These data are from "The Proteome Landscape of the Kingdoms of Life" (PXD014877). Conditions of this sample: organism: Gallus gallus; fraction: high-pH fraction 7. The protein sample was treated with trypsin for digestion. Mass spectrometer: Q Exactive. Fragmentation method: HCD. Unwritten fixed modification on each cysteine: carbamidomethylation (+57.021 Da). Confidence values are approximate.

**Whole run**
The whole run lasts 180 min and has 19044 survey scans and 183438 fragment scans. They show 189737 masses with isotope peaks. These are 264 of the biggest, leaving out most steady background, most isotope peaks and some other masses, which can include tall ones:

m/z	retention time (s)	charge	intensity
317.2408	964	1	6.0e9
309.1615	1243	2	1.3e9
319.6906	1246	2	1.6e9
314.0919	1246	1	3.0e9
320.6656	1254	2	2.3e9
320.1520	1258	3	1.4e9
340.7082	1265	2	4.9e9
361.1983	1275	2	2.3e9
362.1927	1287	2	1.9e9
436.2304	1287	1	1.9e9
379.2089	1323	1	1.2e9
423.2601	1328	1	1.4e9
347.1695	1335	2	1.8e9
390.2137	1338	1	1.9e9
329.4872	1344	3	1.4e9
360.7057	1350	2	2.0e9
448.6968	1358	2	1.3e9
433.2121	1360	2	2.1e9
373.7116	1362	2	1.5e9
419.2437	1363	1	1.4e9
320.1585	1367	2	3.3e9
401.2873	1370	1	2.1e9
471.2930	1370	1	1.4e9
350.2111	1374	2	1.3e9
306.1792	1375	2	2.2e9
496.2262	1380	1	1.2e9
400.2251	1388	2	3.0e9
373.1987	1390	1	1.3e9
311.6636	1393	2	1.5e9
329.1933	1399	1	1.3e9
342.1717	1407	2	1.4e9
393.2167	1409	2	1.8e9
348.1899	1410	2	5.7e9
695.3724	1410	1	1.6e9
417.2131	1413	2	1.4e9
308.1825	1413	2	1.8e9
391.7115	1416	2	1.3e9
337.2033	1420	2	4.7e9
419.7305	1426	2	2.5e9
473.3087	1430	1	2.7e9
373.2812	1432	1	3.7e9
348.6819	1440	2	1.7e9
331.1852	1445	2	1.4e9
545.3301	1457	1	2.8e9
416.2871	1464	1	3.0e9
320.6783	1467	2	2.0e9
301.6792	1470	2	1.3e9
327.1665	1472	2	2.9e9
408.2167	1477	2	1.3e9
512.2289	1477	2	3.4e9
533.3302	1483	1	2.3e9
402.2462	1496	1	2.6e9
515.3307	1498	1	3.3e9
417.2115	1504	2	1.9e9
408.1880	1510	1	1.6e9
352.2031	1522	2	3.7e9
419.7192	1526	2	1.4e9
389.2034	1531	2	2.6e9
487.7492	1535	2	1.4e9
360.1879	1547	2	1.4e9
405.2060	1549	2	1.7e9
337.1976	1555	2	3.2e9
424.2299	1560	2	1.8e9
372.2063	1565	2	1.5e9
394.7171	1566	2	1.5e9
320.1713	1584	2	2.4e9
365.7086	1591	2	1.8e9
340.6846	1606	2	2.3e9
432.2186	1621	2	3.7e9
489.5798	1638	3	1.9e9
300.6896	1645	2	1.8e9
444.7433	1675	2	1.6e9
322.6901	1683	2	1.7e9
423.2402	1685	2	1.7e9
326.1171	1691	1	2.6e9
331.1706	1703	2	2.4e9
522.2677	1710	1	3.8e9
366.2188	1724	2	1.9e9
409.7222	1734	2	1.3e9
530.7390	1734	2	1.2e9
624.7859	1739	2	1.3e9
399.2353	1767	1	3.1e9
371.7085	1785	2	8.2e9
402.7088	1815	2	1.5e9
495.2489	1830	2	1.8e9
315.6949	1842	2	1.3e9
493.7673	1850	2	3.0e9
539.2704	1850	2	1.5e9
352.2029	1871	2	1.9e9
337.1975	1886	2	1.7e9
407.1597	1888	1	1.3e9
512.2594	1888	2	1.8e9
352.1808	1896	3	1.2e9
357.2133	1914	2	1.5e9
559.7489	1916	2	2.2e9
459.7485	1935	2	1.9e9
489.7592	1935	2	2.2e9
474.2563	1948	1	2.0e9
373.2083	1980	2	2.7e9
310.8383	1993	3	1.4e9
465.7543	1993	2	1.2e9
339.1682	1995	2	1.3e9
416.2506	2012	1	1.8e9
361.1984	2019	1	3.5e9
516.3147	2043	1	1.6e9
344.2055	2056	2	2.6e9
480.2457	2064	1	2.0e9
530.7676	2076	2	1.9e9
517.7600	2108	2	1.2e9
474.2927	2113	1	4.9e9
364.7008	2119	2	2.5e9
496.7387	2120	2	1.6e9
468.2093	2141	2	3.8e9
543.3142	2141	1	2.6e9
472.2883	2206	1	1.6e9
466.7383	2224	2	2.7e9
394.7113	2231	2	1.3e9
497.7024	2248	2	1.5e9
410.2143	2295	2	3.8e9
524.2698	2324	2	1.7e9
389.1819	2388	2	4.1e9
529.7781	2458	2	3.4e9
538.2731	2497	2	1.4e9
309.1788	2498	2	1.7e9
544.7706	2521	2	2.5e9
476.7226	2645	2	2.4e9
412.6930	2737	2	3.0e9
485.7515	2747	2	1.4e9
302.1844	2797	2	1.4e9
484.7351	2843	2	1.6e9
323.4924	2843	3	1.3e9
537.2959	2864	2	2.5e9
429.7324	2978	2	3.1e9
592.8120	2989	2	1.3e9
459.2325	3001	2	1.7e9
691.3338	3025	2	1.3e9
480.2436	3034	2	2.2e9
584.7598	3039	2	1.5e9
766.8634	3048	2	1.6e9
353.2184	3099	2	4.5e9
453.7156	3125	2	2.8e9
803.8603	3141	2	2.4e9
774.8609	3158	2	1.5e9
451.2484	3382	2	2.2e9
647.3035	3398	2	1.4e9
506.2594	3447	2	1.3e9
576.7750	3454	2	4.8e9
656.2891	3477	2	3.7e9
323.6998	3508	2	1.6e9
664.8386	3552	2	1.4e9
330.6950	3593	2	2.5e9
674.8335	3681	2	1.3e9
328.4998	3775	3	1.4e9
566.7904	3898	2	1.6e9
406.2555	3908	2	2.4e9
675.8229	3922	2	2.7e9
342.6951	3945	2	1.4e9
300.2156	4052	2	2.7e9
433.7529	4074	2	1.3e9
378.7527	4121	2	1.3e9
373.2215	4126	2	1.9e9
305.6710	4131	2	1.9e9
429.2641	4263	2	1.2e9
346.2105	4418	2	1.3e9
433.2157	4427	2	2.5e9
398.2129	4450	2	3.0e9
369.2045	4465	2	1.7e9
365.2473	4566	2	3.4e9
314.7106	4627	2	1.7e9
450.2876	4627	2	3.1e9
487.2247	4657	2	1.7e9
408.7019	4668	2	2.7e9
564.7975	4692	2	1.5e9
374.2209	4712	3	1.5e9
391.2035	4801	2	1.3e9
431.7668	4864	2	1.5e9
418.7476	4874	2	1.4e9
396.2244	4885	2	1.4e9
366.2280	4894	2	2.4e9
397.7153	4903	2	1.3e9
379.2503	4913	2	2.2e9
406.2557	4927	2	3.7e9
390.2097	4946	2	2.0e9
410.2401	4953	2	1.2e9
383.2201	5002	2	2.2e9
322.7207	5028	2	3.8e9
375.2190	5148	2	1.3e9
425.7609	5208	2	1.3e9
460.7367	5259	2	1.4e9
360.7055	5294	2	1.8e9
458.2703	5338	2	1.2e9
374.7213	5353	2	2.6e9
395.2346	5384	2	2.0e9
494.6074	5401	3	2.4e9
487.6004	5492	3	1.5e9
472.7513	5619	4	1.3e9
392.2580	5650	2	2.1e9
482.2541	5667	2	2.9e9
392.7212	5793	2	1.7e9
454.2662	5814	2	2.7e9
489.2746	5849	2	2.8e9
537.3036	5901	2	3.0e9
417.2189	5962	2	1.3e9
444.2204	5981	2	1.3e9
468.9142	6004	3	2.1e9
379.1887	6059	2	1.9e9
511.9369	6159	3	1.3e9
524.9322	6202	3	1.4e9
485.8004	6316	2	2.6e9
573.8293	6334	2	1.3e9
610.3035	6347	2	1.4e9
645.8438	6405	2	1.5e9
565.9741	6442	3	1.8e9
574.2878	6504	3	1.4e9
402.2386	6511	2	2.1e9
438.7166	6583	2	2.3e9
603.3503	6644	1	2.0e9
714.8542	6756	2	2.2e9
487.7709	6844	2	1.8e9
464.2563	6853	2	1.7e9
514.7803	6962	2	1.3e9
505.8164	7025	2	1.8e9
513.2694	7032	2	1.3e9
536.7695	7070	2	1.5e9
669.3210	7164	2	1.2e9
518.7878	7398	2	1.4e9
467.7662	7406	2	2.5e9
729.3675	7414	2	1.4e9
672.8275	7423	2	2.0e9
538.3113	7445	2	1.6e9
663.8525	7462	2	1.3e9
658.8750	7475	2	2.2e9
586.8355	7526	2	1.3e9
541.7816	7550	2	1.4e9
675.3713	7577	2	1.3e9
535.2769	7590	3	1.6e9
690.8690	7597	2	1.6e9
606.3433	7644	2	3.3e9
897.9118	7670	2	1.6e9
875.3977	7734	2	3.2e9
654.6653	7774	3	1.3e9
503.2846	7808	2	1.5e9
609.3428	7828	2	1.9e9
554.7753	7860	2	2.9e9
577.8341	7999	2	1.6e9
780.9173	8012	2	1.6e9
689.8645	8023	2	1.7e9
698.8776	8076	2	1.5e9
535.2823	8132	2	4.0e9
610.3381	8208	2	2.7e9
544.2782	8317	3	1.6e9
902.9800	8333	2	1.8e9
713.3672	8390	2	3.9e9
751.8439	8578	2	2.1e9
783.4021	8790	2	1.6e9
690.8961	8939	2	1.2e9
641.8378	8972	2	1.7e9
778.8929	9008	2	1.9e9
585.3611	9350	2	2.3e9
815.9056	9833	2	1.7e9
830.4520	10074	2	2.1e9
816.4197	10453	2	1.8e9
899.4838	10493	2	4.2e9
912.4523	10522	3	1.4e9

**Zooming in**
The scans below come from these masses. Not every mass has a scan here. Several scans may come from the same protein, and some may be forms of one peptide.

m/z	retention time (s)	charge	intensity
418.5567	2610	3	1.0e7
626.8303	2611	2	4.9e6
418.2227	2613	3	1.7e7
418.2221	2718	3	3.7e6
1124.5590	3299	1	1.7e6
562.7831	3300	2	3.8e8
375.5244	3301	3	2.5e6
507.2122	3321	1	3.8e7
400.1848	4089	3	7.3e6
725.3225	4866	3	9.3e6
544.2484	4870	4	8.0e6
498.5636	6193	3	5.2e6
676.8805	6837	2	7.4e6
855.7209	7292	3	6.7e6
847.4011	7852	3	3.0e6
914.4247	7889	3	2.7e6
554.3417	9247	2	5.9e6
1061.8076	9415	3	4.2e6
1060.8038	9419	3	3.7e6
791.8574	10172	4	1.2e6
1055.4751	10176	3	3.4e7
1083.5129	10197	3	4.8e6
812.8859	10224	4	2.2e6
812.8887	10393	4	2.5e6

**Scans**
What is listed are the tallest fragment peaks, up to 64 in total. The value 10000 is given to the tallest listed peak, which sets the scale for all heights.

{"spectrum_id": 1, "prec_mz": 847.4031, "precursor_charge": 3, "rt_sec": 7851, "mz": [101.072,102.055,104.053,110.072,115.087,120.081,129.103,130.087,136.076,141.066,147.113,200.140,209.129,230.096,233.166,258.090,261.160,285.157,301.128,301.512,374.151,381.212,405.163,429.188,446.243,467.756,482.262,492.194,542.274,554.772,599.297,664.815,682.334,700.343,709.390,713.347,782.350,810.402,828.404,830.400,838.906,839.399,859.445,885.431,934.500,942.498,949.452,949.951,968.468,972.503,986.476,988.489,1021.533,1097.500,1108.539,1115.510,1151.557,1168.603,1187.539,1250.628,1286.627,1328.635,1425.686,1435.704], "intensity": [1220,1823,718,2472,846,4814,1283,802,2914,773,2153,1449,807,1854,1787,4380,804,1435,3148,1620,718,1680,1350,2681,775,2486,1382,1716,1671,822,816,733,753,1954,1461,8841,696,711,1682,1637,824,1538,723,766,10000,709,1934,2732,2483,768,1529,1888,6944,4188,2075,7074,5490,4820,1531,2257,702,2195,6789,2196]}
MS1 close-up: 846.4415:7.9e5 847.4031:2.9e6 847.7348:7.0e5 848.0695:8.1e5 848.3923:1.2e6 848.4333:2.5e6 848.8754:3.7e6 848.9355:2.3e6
Peak labels: y1 at 147.113, y3 at 381.212, y4 at 482.262, y6 at 709.390, y8 at 934.500, y8 2+ at 467.756, y9 at 1021.533, y10 at 1168.603, y11 at 1328.635, y11 2+ at 664.815, y12 at 1425.686, y12 2+ at 713.347, b2 at 301.128, b3 at 429.188, b4 at 542.274, b5 at 599.297, b6 at 700.343, b7 at 828.404, b8 at 885.431, b9 at 986.476, b10 at 1115.510, y1-H2O at 129.103, y1-NH3 at 130.087, b6-H2O at 682.334, b9-H2O at 968.468, b10-H2O at 1097.500, internal-PC-CO at 230.096, internal-PC at 258.090, internal-PCF at 405.163, internal-PCFS at 492.194, imm. Q at 101.072, imm. E at 102.055, imm. H at 110.072, imm. F at 120.081, imm. Y at 136.076
Ranked matches: {"YHQLGTQGTEPCFSPQNLTSFK": 0.99}

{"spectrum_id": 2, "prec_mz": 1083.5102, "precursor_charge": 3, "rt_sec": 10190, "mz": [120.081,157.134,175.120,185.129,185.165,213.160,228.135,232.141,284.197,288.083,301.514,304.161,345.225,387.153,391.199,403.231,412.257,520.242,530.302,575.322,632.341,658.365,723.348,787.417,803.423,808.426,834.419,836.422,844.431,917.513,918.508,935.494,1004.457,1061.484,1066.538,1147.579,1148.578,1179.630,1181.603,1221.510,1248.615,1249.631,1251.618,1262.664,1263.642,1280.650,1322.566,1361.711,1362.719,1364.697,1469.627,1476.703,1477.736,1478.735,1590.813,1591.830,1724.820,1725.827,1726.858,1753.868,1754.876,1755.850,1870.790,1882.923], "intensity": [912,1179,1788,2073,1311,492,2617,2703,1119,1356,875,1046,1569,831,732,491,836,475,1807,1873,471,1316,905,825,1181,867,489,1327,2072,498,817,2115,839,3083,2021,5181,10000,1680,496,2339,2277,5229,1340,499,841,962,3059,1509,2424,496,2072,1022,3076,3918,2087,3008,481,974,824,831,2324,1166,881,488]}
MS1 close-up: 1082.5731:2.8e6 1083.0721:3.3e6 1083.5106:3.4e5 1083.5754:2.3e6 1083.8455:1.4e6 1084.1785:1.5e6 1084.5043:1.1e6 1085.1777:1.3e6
Peak labels: y1 at 175.120, y2 at 232.141, y3 at 345.225, y5 at 530.302, y6 at 658.365, y7 at 787.417, y8 at 844.431, y9 at 1004.457, y10 at 1061.484, y11 at 1221.510, y12 at 1322.566, y13 at 1469.627, b2 at 213.160, b7 at 723.348, b8 at 836.422, b9 at 935.494, b10 at 1066.538, b11 at 1179.630, b12 at 1280.650, b12-H2O at 1262.664, b12-NH3 at 1263.642, b13-H2O at 1361.711, b13-NH3 at 1362.719, b14-NH3 at 1477.736, a2 at 185.165, internal-DGD at 288.083, internal-VDGD at 387.153, imm. F at 120.081, b14-NH3 M+1 at 1478.735
Ranked matches: {"IVSGNDHLVMLTVDGDLFTCGCGEQGQLGR": 0.99}

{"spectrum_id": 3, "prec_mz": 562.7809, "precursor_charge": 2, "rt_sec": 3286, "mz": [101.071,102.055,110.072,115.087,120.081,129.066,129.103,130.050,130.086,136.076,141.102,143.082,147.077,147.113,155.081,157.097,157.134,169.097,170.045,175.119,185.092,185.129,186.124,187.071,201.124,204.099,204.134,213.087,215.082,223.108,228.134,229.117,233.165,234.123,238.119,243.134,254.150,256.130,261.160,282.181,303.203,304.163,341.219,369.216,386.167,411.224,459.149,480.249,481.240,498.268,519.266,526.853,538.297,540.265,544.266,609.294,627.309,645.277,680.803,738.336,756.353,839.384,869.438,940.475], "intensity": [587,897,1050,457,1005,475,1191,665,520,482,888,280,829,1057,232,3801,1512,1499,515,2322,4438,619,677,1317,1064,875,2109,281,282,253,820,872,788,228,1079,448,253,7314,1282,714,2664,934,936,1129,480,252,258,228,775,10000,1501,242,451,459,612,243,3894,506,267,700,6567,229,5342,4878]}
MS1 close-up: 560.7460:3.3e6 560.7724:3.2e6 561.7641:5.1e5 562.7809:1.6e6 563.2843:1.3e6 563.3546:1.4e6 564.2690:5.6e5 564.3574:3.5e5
Peak labels: y1 at 175.119, y2 at 304.163, y4 at 498.268, y6 at 756.353, y7 at 869.438, y8 at 940.475, y9 2+ at 519.266, b2 at 185.092, b3 at 256.130, b4 at 369.216, y4-NH3 at 481.240, y6-H2O at 738.336, b3-H2O at 238.119, b5-H2O at 480.249, b6-H2O at 609.294, a2 at 157.097, a3 at 228.134, a4 at 341.219, internal-PA-CO at 141.102, internal-AL-CO at 157.134, internal-PA at 169.097, internal-AL at 185.129, internal-LE at 243.134, internal-PAL at 282.181, internal-PALE at 411.224, internal-PALEE at 540.265, imm. E at 102.055
Ranked matches: {"SPALEEPPER": 0.99}

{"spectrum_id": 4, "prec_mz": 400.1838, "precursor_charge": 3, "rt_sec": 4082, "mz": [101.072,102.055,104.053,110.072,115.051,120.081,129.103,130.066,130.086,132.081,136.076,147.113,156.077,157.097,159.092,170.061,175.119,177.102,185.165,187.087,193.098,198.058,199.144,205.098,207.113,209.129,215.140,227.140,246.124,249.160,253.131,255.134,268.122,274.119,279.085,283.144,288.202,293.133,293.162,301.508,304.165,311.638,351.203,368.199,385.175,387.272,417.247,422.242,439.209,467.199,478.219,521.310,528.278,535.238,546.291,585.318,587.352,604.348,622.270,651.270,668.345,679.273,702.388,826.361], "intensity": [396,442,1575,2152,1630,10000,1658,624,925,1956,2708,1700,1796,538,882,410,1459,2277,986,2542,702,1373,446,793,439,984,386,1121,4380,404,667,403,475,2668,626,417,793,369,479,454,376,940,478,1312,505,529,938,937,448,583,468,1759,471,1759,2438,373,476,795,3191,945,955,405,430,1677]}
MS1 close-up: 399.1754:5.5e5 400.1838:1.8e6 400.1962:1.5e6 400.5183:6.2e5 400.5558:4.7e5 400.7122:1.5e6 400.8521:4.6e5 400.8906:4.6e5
Peak labels: y1 at 156.077, y2 at 293.133, y4 at 478.219, y5 at 535.238, y5 2+ at 268.122, y6 at 622.270, y6 2+ at 311.638, y7 2+ at 385.175, y8 at 826.361, b2 at 274.119, a2 at 246.124, internal-VGF at 304.165, imm. Q at 101.072, imm. H at 110.072, imm. F at 120.081, imm. W at 159.092
Ranked matches: {"SWVGFSGGQHH": 0.99}

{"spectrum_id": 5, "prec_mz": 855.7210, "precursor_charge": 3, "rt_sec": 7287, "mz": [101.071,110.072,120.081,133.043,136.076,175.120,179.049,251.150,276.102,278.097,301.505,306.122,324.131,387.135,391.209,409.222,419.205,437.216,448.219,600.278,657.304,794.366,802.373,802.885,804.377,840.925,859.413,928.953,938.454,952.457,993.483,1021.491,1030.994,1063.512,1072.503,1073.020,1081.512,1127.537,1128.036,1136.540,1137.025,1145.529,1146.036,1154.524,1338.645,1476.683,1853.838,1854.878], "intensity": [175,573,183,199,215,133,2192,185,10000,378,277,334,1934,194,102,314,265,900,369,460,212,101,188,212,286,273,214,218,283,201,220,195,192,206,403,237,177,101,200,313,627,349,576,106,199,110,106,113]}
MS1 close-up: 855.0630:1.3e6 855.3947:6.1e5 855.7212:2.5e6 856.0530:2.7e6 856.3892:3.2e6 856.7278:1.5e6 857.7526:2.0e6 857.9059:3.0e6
Peak labels: y1 at 179.049, y2 at 276.102, b3 at 324.131, b4 at 437.216, b5 at 600.278, b6 at 657.304, b7 at 804.377, b14 2+ at 802.373, b21 2+ at 1145.529, y3-H2O at 387.135, b3-H2O at 306.122, b4-H2O at 419.205, b17-H2O 2+ at 928.953, b19-H2O 2+ at 1021.491, b20-NH3 2+ at 1072.503, b21-H2O 2+ at 1136.540, b21-NH3 2+ at 1137.025, a4 at 409.222, internal-HI at 251.150, imm. Q at 101.071, imm. H at 110.072, imm. F at 120.081, imm. C(cam) at 133.043, imm. Y at 136.076, b21 2+ M+1 at 1146.036
Ranked matches: {"EGHIYGFGLSNYHQLGTQGTEPC": 0.90}

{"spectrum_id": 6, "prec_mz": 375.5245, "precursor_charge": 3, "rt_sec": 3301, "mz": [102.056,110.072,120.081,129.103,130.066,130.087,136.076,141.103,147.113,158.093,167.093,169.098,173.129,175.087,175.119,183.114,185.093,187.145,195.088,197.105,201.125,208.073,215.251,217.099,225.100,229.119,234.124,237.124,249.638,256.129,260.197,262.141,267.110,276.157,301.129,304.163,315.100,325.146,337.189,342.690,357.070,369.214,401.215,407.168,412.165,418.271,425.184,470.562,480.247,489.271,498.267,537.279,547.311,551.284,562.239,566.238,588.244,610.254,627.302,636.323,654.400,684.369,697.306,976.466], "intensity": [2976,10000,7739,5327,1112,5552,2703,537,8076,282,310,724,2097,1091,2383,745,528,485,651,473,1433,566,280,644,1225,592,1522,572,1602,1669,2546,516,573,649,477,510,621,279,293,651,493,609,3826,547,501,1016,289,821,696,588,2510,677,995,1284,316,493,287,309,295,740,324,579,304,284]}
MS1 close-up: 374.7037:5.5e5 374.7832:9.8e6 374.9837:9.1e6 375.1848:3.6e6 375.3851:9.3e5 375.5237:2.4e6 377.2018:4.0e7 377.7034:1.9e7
Same neutral mass as scan 3, in a different charge state and at about the same time. The peaks in common include that scan's b2, b3, b4, y1, y2 and y4.
Peak labels: y1 at 175.119, y2 at 304.163, y3 at 401.215, y4 at 498.267, y4 2+ at 249.638, b2 at 185.093, b3 at 256.129, b4 at 369.214, b6 at 627.302, y1-NH3 at 158.093, b5-H2O at 480.247, imm. E at 102.056
Ranked matches: {"SPALEEPPER": 0.99}

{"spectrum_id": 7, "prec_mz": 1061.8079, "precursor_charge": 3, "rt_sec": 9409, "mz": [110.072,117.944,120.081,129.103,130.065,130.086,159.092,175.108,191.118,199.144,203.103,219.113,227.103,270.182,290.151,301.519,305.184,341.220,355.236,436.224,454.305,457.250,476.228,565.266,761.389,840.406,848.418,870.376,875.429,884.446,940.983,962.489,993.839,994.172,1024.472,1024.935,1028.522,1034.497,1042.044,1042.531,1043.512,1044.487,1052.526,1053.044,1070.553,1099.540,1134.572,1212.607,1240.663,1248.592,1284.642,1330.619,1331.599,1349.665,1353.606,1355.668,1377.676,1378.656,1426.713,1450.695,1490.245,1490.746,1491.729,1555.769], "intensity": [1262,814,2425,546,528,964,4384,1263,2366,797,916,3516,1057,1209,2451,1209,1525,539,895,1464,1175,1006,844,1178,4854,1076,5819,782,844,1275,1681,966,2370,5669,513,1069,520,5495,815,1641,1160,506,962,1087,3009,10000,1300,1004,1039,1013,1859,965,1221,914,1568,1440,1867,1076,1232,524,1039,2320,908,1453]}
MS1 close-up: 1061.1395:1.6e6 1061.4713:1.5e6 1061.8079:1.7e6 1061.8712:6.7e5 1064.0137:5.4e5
Peak labels: y3 at 305.184, y4 at 436.224, y5 at 565.266, y7 at 761.389, y8 at 848.418, y9 at 1034.497, y11 at 1248.592, b2 at 219.113, b3 at 290.151, b4 at 476.228, b12 at 1330.619, y1-H2O at 129.103, y1-NH3 at 130.086, a2 at 191.118, imm. H at 110.072, imm. F at 120.081, imm. W at 159.092
Ranked matches: {"AFAWGM(ox)GTNHQLGTGEEEDVWSPVEMTGK via the M+3 peak": 0.55, "AFAWGM(ox)GTN(deam)HQLGTGEEEDVWSPVEMTGK via the M+2 peak": 0.30, "AFAWGM(ox)GTNHQ(deam)LGTGEEEDVWSPVEMTGK via the M+2 peak": 0.05}

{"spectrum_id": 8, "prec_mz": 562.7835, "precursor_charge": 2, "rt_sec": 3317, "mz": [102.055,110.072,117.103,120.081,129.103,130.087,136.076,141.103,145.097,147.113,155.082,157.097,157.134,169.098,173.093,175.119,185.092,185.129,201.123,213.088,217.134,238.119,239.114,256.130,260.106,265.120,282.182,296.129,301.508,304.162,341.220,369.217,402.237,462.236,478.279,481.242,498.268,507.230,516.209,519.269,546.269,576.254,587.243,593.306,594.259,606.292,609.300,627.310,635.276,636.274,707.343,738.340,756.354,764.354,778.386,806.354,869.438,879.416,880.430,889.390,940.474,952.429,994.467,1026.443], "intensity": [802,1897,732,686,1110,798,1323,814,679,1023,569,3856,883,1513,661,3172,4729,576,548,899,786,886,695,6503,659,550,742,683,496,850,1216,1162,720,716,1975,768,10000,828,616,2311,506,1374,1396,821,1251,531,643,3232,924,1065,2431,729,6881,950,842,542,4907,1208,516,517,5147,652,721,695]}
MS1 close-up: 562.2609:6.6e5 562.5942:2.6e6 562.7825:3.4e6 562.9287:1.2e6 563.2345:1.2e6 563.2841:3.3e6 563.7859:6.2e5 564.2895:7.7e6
Same neutral mass as scan 6, at another charge and at about the same time. Shared peaks include that scan's b2, b3, b4, y1, y2 and y4.
Peak labels: y1 at 175.119, y2 at 304.162, y4 at 498.268, y6 at 756.354, y7 at 869.438, y8 at 940.474, y9 2+ at 519.269, b2 at 185.092, b3 at 256.130, b4 at 369.217, y4-NH3 at 481.242, y6-H2O at 738.340, b3-H2O at 238.119, a2 at 157.097, a4 at 341.220, internal-PA-CO at 141.103, internal-AL-CO at 157.134, internal-PA at 169.098, internal-AL at 185.129, internal-PAL at 282.182, imm. E at 102.055
Ranked matches: {"SPALEEPPER": 0.99}

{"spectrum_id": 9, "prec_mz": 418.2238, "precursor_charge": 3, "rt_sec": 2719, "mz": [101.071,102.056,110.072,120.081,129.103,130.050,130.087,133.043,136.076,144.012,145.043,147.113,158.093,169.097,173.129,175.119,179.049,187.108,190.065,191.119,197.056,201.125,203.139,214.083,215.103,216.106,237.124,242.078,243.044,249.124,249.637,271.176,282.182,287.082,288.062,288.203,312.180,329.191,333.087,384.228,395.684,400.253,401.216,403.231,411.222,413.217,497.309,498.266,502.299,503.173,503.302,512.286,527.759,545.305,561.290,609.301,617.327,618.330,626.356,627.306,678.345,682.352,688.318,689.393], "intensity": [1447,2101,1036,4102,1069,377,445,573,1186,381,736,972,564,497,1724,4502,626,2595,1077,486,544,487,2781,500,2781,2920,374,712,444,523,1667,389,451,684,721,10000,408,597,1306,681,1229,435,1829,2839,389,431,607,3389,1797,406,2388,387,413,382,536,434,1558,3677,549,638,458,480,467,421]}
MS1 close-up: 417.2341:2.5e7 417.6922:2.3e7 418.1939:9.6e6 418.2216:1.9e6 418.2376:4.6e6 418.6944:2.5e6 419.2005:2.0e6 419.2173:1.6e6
Compared with scan 8, this peptide measures about 128.10 Da heavier. The peaks in common include scan 8's y1 and y4. Moved by the same mass: that scan's b3 to 384.228 (b4 here), b4 to 497.309 (b5 here).
Peak labels: y1 at 175.119, y3 at 401.216, y4 at 498.266, y4 2+ at 249.637, y5 at 627.306, b4 at 384.228, b5 at 497.309, b6 at 626.356, y1-NH3 at 158.093, y5-H2O at 609.301, imm. E at 102.056
Ranked matches: {"KSPALEEPPER": 0.99}

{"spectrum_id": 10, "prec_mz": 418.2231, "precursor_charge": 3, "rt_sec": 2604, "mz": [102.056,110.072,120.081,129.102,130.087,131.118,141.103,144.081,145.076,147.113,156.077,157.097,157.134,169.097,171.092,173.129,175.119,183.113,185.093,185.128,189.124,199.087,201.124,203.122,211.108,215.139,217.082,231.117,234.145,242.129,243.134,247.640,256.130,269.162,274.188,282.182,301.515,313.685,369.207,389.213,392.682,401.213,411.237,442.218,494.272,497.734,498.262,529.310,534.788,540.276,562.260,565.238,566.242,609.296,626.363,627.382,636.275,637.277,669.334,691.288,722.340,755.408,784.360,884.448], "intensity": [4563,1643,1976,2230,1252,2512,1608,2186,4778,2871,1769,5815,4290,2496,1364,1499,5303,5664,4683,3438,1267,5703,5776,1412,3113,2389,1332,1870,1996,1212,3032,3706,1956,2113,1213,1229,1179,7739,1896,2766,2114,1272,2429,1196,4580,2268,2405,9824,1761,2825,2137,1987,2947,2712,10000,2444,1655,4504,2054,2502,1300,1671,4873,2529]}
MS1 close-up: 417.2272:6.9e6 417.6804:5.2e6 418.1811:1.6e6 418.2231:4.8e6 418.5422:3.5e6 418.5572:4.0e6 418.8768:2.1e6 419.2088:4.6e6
Relative to scan 8, this peptide measures about 128.10 Da heavier. Shared peaks include scan 8's b2 and b3. Moved by the same mass: scan 8's y4 to 626.363 (y5 here), y6 to 884.448 (y7 here).
Peak labels: y1 at 147.113, y4 at 529.310, y5 at 626.363, y5 2+ at 313.685, y6 at 755.408, y7 at 884.448, y9 2+ at 534.788, y10 3+ at 389.213, b2 at 185.093, b3 at 256.130, y1-H2O at 129.102, y1-NH3 at 130.087, a2 at 157.097, internal-PAL at 282.182, imm. E at 102.056
Ranked matches: {"SPALEEPPERK": 0.99}

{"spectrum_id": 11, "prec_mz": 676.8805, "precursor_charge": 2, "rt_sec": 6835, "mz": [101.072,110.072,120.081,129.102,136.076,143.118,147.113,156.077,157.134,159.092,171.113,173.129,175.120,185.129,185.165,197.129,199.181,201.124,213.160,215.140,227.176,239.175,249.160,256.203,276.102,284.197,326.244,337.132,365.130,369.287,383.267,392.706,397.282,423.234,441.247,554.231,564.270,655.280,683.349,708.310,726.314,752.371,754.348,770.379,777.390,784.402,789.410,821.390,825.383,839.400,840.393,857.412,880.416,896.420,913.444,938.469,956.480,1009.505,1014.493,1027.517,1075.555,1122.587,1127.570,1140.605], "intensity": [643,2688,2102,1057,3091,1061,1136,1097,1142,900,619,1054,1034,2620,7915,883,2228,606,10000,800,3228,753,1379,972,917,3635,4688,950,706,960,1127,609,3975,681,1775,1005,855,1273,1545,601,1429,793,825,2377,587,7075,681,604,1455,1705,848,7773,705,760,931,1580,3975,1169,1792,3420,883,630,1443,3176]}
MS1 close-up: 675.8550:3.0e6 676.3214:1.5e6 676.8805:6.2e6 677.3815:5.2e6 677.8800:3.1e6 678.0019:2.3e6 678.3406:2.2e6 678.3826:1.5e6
Peak labels: y4 at 441.247, y7 at 683.349, y8 at 770.379, y9 at 857.412, y10 at 956.480, y11 at 1027.517, y12 at 1140.605, b2 at 213.160, b3 at 326.244, b4 at 397.282, y2-H2O at 185.129, y4-H2O at 423.234, y8-H2O at 752.371, y9-H2O at 839.400, y9-NH3 at 840.393, y10-H2O at 938.469, y11-H2O at 1009.505, y12-H2O at 1122.587, a2 at 185.165, a4 at 369.287, internal-AV-CO at 143.118, internal-AV at 171.113, internal-VLA at 284.197, internal-VLAV at 383.267, imm. Q at 101.072, imm. H at 110.072
Ranked matches: {"LVLAVSSGGQHTAL": 0.99}

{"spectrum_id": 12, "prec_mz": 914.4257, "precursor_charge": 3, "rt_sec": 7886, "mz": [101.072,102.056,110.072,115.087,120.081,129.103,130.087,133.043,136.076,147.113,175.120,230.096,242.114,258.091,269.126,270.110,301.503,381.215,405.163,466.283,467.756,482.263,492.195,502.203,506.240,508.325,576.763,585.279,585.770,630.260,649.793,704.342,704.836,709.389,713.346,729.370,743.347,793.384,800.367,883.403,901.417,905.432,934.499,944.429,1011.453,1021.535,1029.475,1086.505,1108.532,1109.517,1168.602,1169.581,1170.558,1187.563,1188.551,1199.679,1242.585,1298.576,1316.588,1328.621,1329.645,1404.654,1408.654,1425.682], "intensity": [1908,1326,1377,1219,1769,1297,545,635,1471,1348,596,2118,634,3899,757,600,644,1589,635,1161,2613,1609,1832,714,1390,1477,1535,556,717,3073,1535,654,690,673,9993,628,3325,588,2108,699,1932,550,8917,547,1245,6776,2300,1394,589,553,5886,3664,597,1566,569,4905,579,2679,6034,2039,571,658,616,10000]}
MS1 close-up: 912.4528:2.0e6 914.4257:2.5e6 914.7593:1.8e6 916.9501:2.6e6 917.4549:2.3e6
Against scan 1, this peptide measures about 201.07 Da heavier. Recurring here: that scan's y6, y8, y8 2+, y9, y10, y11, y12 and y12 2+. Shifted by that mass: scan 1's b2 to 502.203 (b4 here), b3 to 630.260 (b5 here), b4 to 743.347 (b6 here), b5 to 800.367 (b7 here), b6 to 901.417 (b8 here).
Peak labels: y1 at 147.113, y3 at 381.215, y4 at 482.263, y6 at 709.389, y8 at 934.499, y8 2+ at 467.756, y9 at 1021.535, y10 at 1168.602, y11 at 1328.621, y12 at 1425.682, y12 2+ at 713.346, b4 at 502.203, b5 at 630.260, b6 at 743.347, b7 at 800.367, b8 at 901.417, b9 at 1029.475, b10 at 1086.505, b11 at 1187.563, b12 at 1316.588, y1-H2O at 129.103, y1-NH3 at 130.087, y12-NH3 at 1408.654, y12-H2O 2+ at 704.342, y12-NH3 2+ at 704.836, b8-H2O at 883.403, b9-H2O at 1011.453, b9-H2O 2+ at 506.240, b11-H2O 2+ at 585.279, b11-NH3 2+ at 585.770, b12-H2O at 1298.576, b12-H2O 2+ at 649.793, internal-PC-CO at 230.096, internal-PC at 258.091, internal-PCFS at 492.195, imm. Q at 101.072, imm. E at 102.056, imm. H at 110.072, imm. F at 120.081, imm. C(cam) at 133.043, imm. Y at 136.076
Ranked matches: {"SNYHQLGTQGTEPCFSPQNLTSFK": 0.99}

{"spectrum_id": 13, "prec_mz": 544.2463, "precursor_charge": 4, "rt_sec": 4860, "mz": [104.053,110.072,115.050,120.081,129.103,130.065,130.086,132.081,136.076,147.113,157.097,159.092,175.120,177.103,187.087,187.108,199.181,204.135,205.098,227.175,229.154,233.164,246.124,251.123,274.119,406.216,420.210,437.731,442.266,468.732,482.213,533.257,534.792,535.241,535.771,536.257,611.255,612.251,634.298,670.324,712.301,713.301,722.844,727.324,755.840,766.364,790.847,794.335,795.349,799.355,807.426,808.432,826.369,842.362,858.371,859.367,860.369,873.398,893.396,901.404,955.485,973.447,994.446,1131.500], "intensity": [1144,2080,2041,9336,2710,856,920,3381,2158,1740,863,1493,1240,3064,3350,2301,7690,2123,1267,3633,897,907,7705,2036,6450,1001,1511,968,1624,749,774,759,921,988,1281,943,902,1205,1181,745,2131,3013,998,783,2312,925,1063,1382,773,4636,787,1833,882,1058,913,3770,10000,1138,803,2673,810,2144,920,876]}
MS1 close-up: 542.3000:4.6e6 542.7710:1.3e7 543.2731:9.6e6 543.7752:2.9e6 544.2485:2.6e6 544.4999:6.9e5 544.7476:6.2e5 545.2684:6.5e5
Against scan 4, the neutral mass is about 975.43 Da heavier. The peaks in common include scan 4's b2. Shifted by that mass, divided by the ion's charge: that scan's y1 to 1131.500 (y10 here), y5 2+ to 755.840 (y14 2+ here), y6 2+ to 799.355 (y15 2+ here).
Peak labels: y1 at 147.113, y2 at 204.135, y4 at 420.210, y5 at 535.241, y6 at 634.298, y7 at 794.335, y8 at 893.396, y9 at 994.446, y10 at 1131.500, y13 2+ at 727.324, y14 2+ at 755.840, y15 2+ at 799.355, y17 2+ at 901.404, b2 at 274.119, y1-H2O at 129.103, y1-NH3 at 130.086, y2-NH3 at 187.108, y15-NH3 2+ at 790.847, a2 at 246.124, imm. H at 110.072, imm. F at 120.081, imm. W at 159.092
Ranked matches: {"SWVGFSGGQHHTVCVDSEGK": 0.99}

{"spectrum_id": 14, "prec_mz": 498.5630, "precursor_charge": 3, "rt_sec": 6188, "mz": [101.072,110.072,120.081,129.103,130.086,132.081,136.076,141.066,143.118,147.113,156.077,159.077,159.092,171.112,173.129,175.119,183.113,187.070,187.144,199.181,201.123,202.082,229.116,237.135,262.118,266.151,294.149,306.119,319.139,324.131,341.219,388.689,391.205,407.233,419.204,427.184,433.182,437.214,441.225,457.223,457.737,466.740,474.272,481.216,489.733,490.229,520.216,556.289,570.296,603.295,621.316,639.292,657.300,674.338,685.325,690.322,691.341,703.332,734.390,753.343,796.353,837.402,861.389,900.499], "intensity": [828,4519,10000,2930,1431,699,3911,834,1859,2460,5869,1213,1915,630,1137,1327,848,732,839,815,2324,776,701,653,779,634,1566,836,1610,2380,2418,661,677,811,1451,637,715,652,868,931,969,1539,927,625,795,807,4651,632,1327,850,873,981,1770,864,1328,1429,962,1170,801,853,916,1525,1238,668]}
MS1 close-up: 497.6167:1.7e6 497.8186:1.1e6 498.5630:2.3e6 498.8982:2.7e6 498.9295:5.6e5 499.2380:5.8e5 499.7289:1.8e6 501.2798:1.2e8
Against scan 5, this peptide measures about 1071.47 Da lighter. The peaks in common include that scan's b3, b4 and b6.
Peak labels: y1 at 156.077, y2 at 319.139, y3 at 433.182, y4 at 520.216, y6 at 690.322, y7 2+ at 419.204, b2 at 187.070, b3 at 324.131, b4 at 437.214, b6 at 657.300, b8 at 861.389, b3-H2O at 306.119, b6-H2O at 639.292, a2 at 159.077, internal-GL-CO at 143.118, internal-GL at 171.112, internal-LS-CO at 173.129, internal-LS-H2O at 183.113, internal-LS at 201.123, internal-SN at 202.082, internal-GFG at 262.118, imm. H at 110.072, imm. F at 120.081, imm. Y at 136.076
Ranked matches: {"EGHIYGFGLSNYH": 0.99}

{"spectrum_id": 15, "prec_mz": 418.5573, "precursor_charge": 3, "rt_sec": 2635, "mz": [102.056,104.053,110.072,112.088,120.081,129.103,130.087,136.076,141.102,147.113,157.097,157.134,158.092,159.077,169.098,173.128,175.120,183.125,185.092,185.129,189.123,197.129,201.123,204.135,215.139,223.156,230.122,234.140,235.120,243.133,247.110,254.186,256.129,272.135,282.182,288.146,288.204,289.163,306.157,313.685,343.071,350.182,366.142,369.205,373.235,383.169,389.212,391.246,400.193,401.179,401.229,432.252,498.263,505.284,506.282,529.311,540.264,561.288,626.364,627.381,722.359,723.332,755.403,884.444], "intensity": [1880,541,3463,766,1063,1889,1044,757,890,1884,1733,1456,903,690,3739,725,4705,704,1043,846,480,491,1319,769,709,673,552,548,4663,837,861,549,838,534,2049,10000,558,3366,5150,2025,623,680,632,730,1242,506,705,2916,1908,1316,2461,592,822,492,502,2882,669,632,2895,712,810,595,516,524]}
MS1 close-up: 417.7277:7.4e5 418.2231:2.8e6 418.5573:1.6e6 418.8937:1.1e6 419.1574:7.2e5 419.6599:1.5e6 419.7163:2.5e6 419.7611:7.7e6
Peak labels: y1 at 147.113, y3 at 432.252, y4 at 529.311, y5 at 626.364, y5 2+ at 313.685, y6 at 755.403, y7 at 884.444, y10 3+ at 389.212, b2 at 185.092, b3 at 256.129, b5 at 498.263, y1-H2O at 129.103, y1-NH3 at 130.087, y6-H2O 2+ at 369.205, a2 at 157.097, imm. E at 102.056, imm. R-NH3 at 112.088
Ranked matches: {"SPALEEPPERK via the M+1 peak": 0.99}

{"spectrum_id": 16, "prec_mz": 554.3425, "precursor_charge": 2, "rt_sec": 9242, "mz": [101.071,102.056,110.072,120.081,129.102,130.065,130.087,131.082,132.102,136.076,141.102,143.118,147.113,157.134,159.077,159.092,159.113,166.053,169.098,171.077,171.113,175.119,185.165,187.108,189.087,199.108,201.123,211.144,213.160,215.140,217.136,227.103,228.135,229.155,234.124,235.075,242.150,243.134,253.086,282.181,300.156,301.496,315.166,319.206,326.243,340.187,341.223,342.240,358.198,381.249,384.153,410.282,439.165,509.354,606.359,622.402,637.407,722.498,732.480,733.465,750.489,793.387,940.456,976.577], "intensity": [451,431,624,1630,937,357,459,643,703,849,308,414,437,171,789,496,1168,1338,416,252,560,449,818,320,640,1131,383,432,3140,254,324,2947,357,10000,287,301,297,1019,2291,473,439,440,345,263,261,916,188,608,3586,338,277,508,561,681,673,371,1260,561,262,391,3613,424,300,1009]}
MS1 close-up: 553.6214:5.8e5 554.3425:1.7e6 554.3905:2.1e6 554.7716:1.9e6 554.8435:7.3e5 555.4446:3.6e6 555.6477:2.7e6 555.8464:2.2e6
Peak labels: y1 at 132.102, y3 at 358.198, b4 at 410.282, b6 at 637.407, b6 2+ at 319.206, b7 at 750.489, b9 at 976.577, y2-H2O at 243.134, y3-H2O at 340.187, b7-H2O at 732.480, b7-NH3 at 733.465, a7 at 722.498, internal-PAL at 282.181, internal-PALV at 381.249, imm. Q at 101.071, imm. E at 102.056
Ranked matches: {"KPALVQLPEL": 0.99}

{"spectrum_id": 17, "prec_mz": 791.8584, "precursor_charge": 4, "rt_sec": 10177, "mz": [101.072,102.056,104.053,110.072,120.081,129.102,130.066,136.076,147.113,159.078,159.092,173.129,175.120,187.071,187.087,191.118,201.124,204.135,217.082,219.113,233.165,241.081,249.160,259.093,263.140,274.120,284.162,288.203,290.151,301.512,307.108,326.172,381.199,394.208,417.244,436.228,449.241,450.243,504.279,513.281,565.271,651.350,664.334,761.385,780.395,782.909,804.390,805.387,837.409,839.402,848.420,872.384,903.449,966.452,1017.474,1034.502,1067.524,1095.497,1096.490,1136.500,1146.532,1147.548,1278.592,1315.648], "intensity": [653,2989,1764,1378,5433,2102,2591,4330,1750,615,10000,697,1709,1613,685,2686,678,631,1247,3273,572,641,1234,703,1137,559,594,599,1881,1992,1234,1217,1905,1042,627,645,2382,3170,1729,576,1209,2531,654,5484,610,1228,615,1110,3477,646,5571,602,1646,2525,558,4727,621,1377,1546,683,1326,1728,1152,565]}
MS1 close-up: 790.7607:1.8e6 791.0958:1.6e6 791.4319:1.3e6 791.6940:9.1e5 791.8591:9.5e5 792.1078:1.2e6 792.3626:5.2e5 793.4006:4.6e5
Peak labels: y1 at 147.113, y2 at 204.135, y4 at 436.228, y5 at 565.271, y6 at 664.334, y7 at 761.385, y7 2+ at 381.199, y8 at 848.420, y9 at 1034.502, b2 at 219.113, b3 at 290.151, y1-H2O at 129.102, y9-NH3 at 1017.474, a2 at 191.118, internal-GT at 159.078, internal-GE at 187.071, internal-EE-H2O at 241.081, internal-EE at 259.093, internal-WS at 274.120, internal-SPV at 284.162, internal-PVE at 326.172, imm. Q at 101.072, imm. E at 102.056, imm. M at 104.053, imm. H at 110.072, imm. F at 120.081, imm. W at 159.092
Ranked matches: {"AFAWGMGTNHQLGTGEEEDVWSPVEMTGK": 0.90}

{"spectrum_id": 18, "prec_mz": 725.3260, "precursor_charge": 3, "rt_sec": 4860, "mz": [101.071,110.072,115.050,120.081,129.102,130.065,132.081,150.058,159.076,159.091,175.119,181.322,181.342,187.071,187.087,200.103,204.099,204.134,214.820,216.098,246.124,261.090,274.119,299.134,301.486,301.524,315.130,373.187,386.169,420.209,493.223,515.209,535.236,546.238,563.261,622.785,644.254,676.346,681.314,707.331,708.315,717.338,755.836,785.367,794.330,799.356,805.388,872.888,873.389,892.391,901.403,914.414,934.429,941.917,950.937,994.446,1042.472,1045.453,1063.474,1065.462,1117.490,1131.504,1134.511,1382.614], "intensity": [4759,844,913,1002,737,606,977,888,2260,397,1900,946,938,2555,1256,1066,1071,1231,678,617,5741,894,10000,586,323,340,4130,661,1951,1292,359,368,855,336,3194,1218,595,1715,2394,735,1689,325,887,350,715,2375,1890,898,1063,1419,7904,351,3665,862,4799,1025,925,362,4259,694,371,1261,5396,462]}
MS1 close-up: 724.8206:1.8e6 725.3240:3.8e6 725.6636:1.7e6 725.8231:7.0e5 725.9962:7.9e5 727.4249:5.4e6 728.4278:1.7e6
The same neutral mass as scan 13, in a different charge state and at about the same time. Recurring here: scan 13's y4, y5, y7, y9, y10, y14 2+, y15 2+ and y17 2+.
Peak labels: y2 at 204.134, y4 at 420.209, y5 at 535.236, y7 at 794.330, y9 at 994.446, y10 at 1131.504, y14 2+ at 755.836, y15 2+ at 799.356, y16 2+ at 872.888, y17 2+ at 901.403, y18 2+ at 950.937, b2 at 274.119, b3 at 373.187, y1-H2O at 129.102, y17-H2O 2+ at 892.391, y18-H2O 2+ at 941.917, a2 at 246.124, internal-GG at 115.050, internal-EG-CO at 159.076, internal-EG at 187.071, imm. Q at 101.071, imm. H at 110.072, imm. F at 120.081, imm. W at 159.091, y16 2+ M+1 at 873.389
Ranked matches: {"SWVGFSGGQHHTVCVDSEGK": 0.99}

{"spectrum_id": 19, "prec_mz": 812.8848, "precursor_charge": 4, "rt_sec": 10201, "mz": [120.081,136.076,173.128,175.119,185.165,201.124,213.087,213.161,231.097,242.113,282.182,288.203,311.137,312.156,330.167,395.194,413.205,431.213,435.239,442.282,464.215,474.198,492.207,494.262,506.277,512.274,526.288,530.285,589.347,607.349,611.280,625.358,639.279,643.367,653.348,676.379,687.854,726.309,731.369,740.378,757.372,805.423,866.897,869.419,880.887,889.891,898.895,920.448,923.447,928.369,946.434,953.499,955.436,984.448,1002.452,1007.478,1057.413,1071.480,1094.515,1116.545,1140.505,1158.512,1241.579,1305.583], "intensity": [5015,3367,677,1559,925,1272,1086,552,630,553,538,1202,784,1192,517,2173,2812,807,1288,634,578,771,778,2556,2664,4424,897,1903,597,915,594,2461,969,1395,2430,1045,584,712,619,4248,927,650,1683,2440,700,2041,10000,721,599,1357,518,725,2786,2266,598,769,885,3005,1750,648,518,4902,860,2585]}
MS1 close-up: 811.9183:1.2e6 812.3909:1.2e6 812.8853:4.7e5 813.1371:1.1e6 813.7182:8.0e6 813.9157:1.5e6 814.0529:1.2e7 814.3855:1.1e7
Peak labels: y1 at 175.119, b2 at 213.161, b20 2+ at 1094.515, y13-H2O 2+ at 726.309, b3-H2O at 282.182, a2 at 185.165, imm. F at 120.081
Ranked matches: {"IVSGNDHLVMLTVDGDLFTCGCGEQGQLGR": 0.60}

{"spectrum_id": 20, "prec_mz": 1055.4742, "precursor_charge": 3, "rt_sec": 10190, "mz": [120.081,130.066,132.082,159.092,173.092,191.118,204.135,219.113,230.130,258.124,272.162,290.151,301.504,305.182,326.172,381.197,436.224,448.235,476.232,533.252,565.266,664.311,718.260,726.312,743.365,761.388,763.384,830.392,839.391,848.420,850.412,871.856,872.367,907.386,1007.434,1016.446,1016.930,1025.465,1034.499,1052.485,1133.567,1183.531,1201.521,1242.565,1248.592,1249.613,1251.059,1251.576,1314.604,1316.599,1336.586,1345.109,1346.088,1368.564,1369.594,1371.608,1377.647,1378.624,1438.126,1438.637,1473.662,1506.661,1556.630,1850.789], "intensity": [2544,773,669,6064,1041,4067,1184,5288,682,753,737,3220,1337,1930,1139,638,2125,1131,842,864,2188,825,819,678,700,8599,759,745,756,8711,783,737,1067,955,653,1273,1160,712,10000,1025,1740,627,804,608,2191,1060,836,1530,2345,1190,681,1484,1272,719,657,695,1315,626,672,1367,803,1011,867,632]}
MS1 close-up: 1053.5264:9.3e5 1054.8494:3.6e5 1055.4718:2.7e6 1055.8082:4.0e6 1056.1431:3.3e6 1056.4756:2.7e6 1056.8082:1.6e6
The same neutral mass as scan 17, in a different charge state and at about the same time. The peaks in common include that scan's b3, y2, y4, y5, y7, y7 2+, y8 and y9.
Peak labels: y2 at 204.135, y3 at 305.182, y4 at 436.224, y5 at 565.266, y7 at 761.388, y7 2+ at 381.197, y8 at 848.420, y9 at 1034.499, y10 at 1133.567, y11 at 1248.592, y12 at 1377.647, y24 2+ at 1316.599, y25 2+ at 1345.109, y26 2+ at 1438.126, y27 2+ at 1473.662, b2 at 219.113, b3 at 290.151, b4 at 476.232, b5 at 533.252, b11 at 1201.521, b12 at 1314.604, b23 2+ at 1251.059, y23-NH3 2+ at 1242.565, y25-NH3 2+ at 1336.586, b19-H2O 2+ at 1007.434, a2 at 191.118, a4 at 448.235, internal-AW-CO at 230.130, internal-AW at 258.124, internal-LGT at 272.162, internal-PVE at 326.172, imm. F at 120.081, imm. W at 159.092, y26 2+ M+1 at 1438.637
Ranked matches: {"AFAWGMGTNHQLGTGEEEDVWSPVEMTGK": 0.99}

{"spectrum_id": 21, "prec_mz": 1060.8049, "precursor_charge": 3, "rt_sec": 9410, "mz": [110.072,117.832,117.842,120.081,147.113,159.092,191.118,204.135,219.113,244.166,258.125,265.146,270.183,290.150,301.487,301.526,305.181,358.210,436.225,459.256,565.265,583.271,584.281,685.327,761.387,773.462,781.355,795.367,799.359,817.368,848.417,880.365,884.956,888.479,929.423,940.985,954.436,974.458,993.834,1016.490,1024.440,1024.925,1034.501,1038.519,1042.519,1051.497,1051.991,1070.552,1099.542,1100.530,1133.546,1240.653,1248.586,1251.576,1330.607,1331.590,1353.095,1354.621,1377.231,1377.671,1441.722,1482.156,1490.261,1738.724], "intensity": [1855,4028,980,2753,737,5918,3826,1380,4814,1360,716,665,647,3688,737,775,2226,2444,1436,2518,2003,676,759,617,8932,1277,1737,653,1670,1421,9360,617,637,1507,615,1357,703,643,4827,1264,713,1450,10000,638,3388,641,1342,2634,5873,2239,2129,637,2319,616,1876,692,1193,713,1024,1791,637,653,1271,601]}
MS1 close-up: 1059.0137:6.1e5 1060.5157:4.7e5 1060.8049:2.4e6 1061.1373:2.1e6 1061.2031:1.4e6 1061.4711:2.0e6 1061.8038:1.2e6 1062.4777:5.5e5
Against scan 17, the neutral mass is about 15.99 Da heavier. Recurring here: that scan's b3, y1, y2, y4, y5, y7, y8 and y9.
Peak labels: y1 at 147.113, y2 at 204.135, y3 at 305.181, y4 at 436.225, y5 at 565.265, y7 at 761.387, y8 at 848.417, y9 at 1034.501, y11 at 1248.586, y25 2+ at 1353.095, b2 at 219.113, b3 at 290.150, b12 at 1330.607, b19 2+ at 1024.440, y9-H2O at 1016.490, a2 at 191.118, internal-AW at 258.125, imm. H at 110.072, imm. F at 120.081, imm. W at 159.092
Ranked matches: {"AFAWGM(ox)GTNHQLGTGEEEDVWSPVEMTGK": 0.99}

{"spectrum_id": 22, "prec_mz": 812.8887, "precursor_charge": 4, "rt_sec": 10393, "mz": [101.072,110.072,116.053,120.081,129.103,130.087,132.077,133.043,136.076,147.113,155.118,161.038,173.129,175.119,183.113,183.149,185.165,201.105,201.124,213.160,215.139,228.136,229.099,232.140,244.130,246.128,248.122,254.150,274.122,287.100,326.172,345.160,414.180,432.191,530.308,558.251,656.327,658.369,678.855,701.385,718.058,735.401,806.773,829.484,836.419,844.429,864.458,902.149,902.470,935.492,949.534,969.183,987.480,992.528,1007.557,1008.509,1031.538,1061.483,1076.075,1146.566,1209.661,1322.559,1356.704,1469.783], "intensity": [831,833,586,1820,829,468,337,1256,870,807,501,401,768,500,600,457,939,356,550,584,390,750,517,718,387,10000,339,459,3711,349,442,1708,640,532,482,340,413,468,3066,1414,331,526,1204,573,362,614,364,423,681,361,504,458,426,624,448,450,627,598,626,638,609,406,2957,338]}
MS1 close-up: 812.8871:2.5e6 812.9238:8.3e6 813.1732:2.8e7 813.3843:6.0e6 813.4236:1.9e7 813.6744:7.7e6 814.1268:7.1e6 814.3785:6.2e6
Same neutral mass as scan 2, in a different charge state, but 3 min later. Recurring here: that scan's b9, y1, y2, y5, y6, y8, y10 and y12.
Peak labels: y1 at 175.119, y2 at 232.140, y5 at 530.308, y6 at 658.369, y8 at 844.429, y10 at 1061.483, y12 at 1322.559, b2 at 213.160, b8 at 836.419, b9 at 935.492, a2 at 185.165, imm. Q at 101.072, imm. H at 110.072, imm. F at 120.081, imm. C(cam) at 133.043
Ranked matches: {"IVSGNDHLVMLTVDGDLFTCGCGEQGQLGR": 0.90}
Another precursor seems to contribute: CIASLNGDPAVHGFIVQLPLDSDKPINTEK (4+, m/z 812.92): y1 at 147.113, b2 at 274.122, b3 at 345.160, b4 at 432.191, y6 at 701.385, y7 at 829.484, y9 at 1031.538, y10 at 1146.566, y12 at 1356.704, y13 at 1469.783

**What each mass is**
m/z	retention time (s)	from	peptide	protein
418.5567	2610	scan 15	SPALEEPPERK via the M+1 peak	RCC1
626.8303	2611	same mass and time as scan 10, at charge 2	SPALEEPPERK	RCC1
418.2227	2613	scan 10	SPALEEPPERK	RCC1
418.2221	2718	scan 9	KSPALEEPPER	RCC1
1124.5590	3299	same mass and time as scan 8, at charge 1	SPALEEPPER	RCC1
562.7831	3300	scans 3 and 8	SPALEEPPER	RCC1
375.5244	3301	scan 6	SPALEEPPER	RCC1
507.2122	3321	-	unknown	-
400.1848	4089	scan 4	SWVGFSGGQHH	RCC1
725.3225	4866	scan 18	SWVGFSGGQHHTVCVDSEGK	RCC1
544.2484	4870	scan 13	SWVGFSGGQHHTVCVDSEGK	RCC1
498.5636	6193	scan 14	EGHIYGFGLSNYH	RCC1
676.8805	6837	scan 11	LVLAVSSGGQHTAL	RCC1
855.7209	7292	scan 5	EGHIYGFGLSNYHQLGTQGTEPC	RCC1
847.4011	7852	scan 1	YHQLGTQGTEPCFSPQNLTSFK	RCC1
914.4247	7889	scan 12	SNYHQLGTQGTEPCFSPQNLTSFK	RCC1
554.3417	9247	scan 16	KPALVQLPEL	RCC1
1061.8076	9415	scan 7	AFAWGM(ox)GTNHQLGTGEEEDVWSPVEMTGK via the M+3 peak (uncertain)	RCC1
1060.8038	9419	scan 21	AFAWGM(ox)GTNHQLGTGEEEDVWSPVEMTGK	RCC1
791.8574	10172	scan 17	AFAWGMGTNHQLGTGEEEDVWSPVEMTGK	RCC1
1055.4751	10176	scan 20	AFAWGMGTNHQLGTGEEEDVWSPVEMTGK	RCC1
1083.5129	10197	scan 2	IVSGNDHLVMLTVDGDLFTCGCGEQGQLGR	RCC1
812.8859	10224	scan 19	IVSGNDHLVMLTVDGDLFTCGCGEQGQLGR (uncertain)	RCC1, if the peptide is right
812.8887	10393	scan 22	IVSGNDHLVMLTVDGDLFTCGCGEQGQLGR	RCC1

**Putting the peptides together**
- Scans 1, 2, 3, 4, 5, 6, 7, 8, 9, 10, 11, 12, 13, 14, 15, 16, 17, 18, 20, 21 and 22: 13 peptides of Regulator of chromosome condensation (RCC1, A0A8V0Z0C9). These scans cover residues 9-20, 58-67, 176-205, 254-286, 291-310, 362-390 and 396-409 of its 417 residues. Scan 19 may belong here too.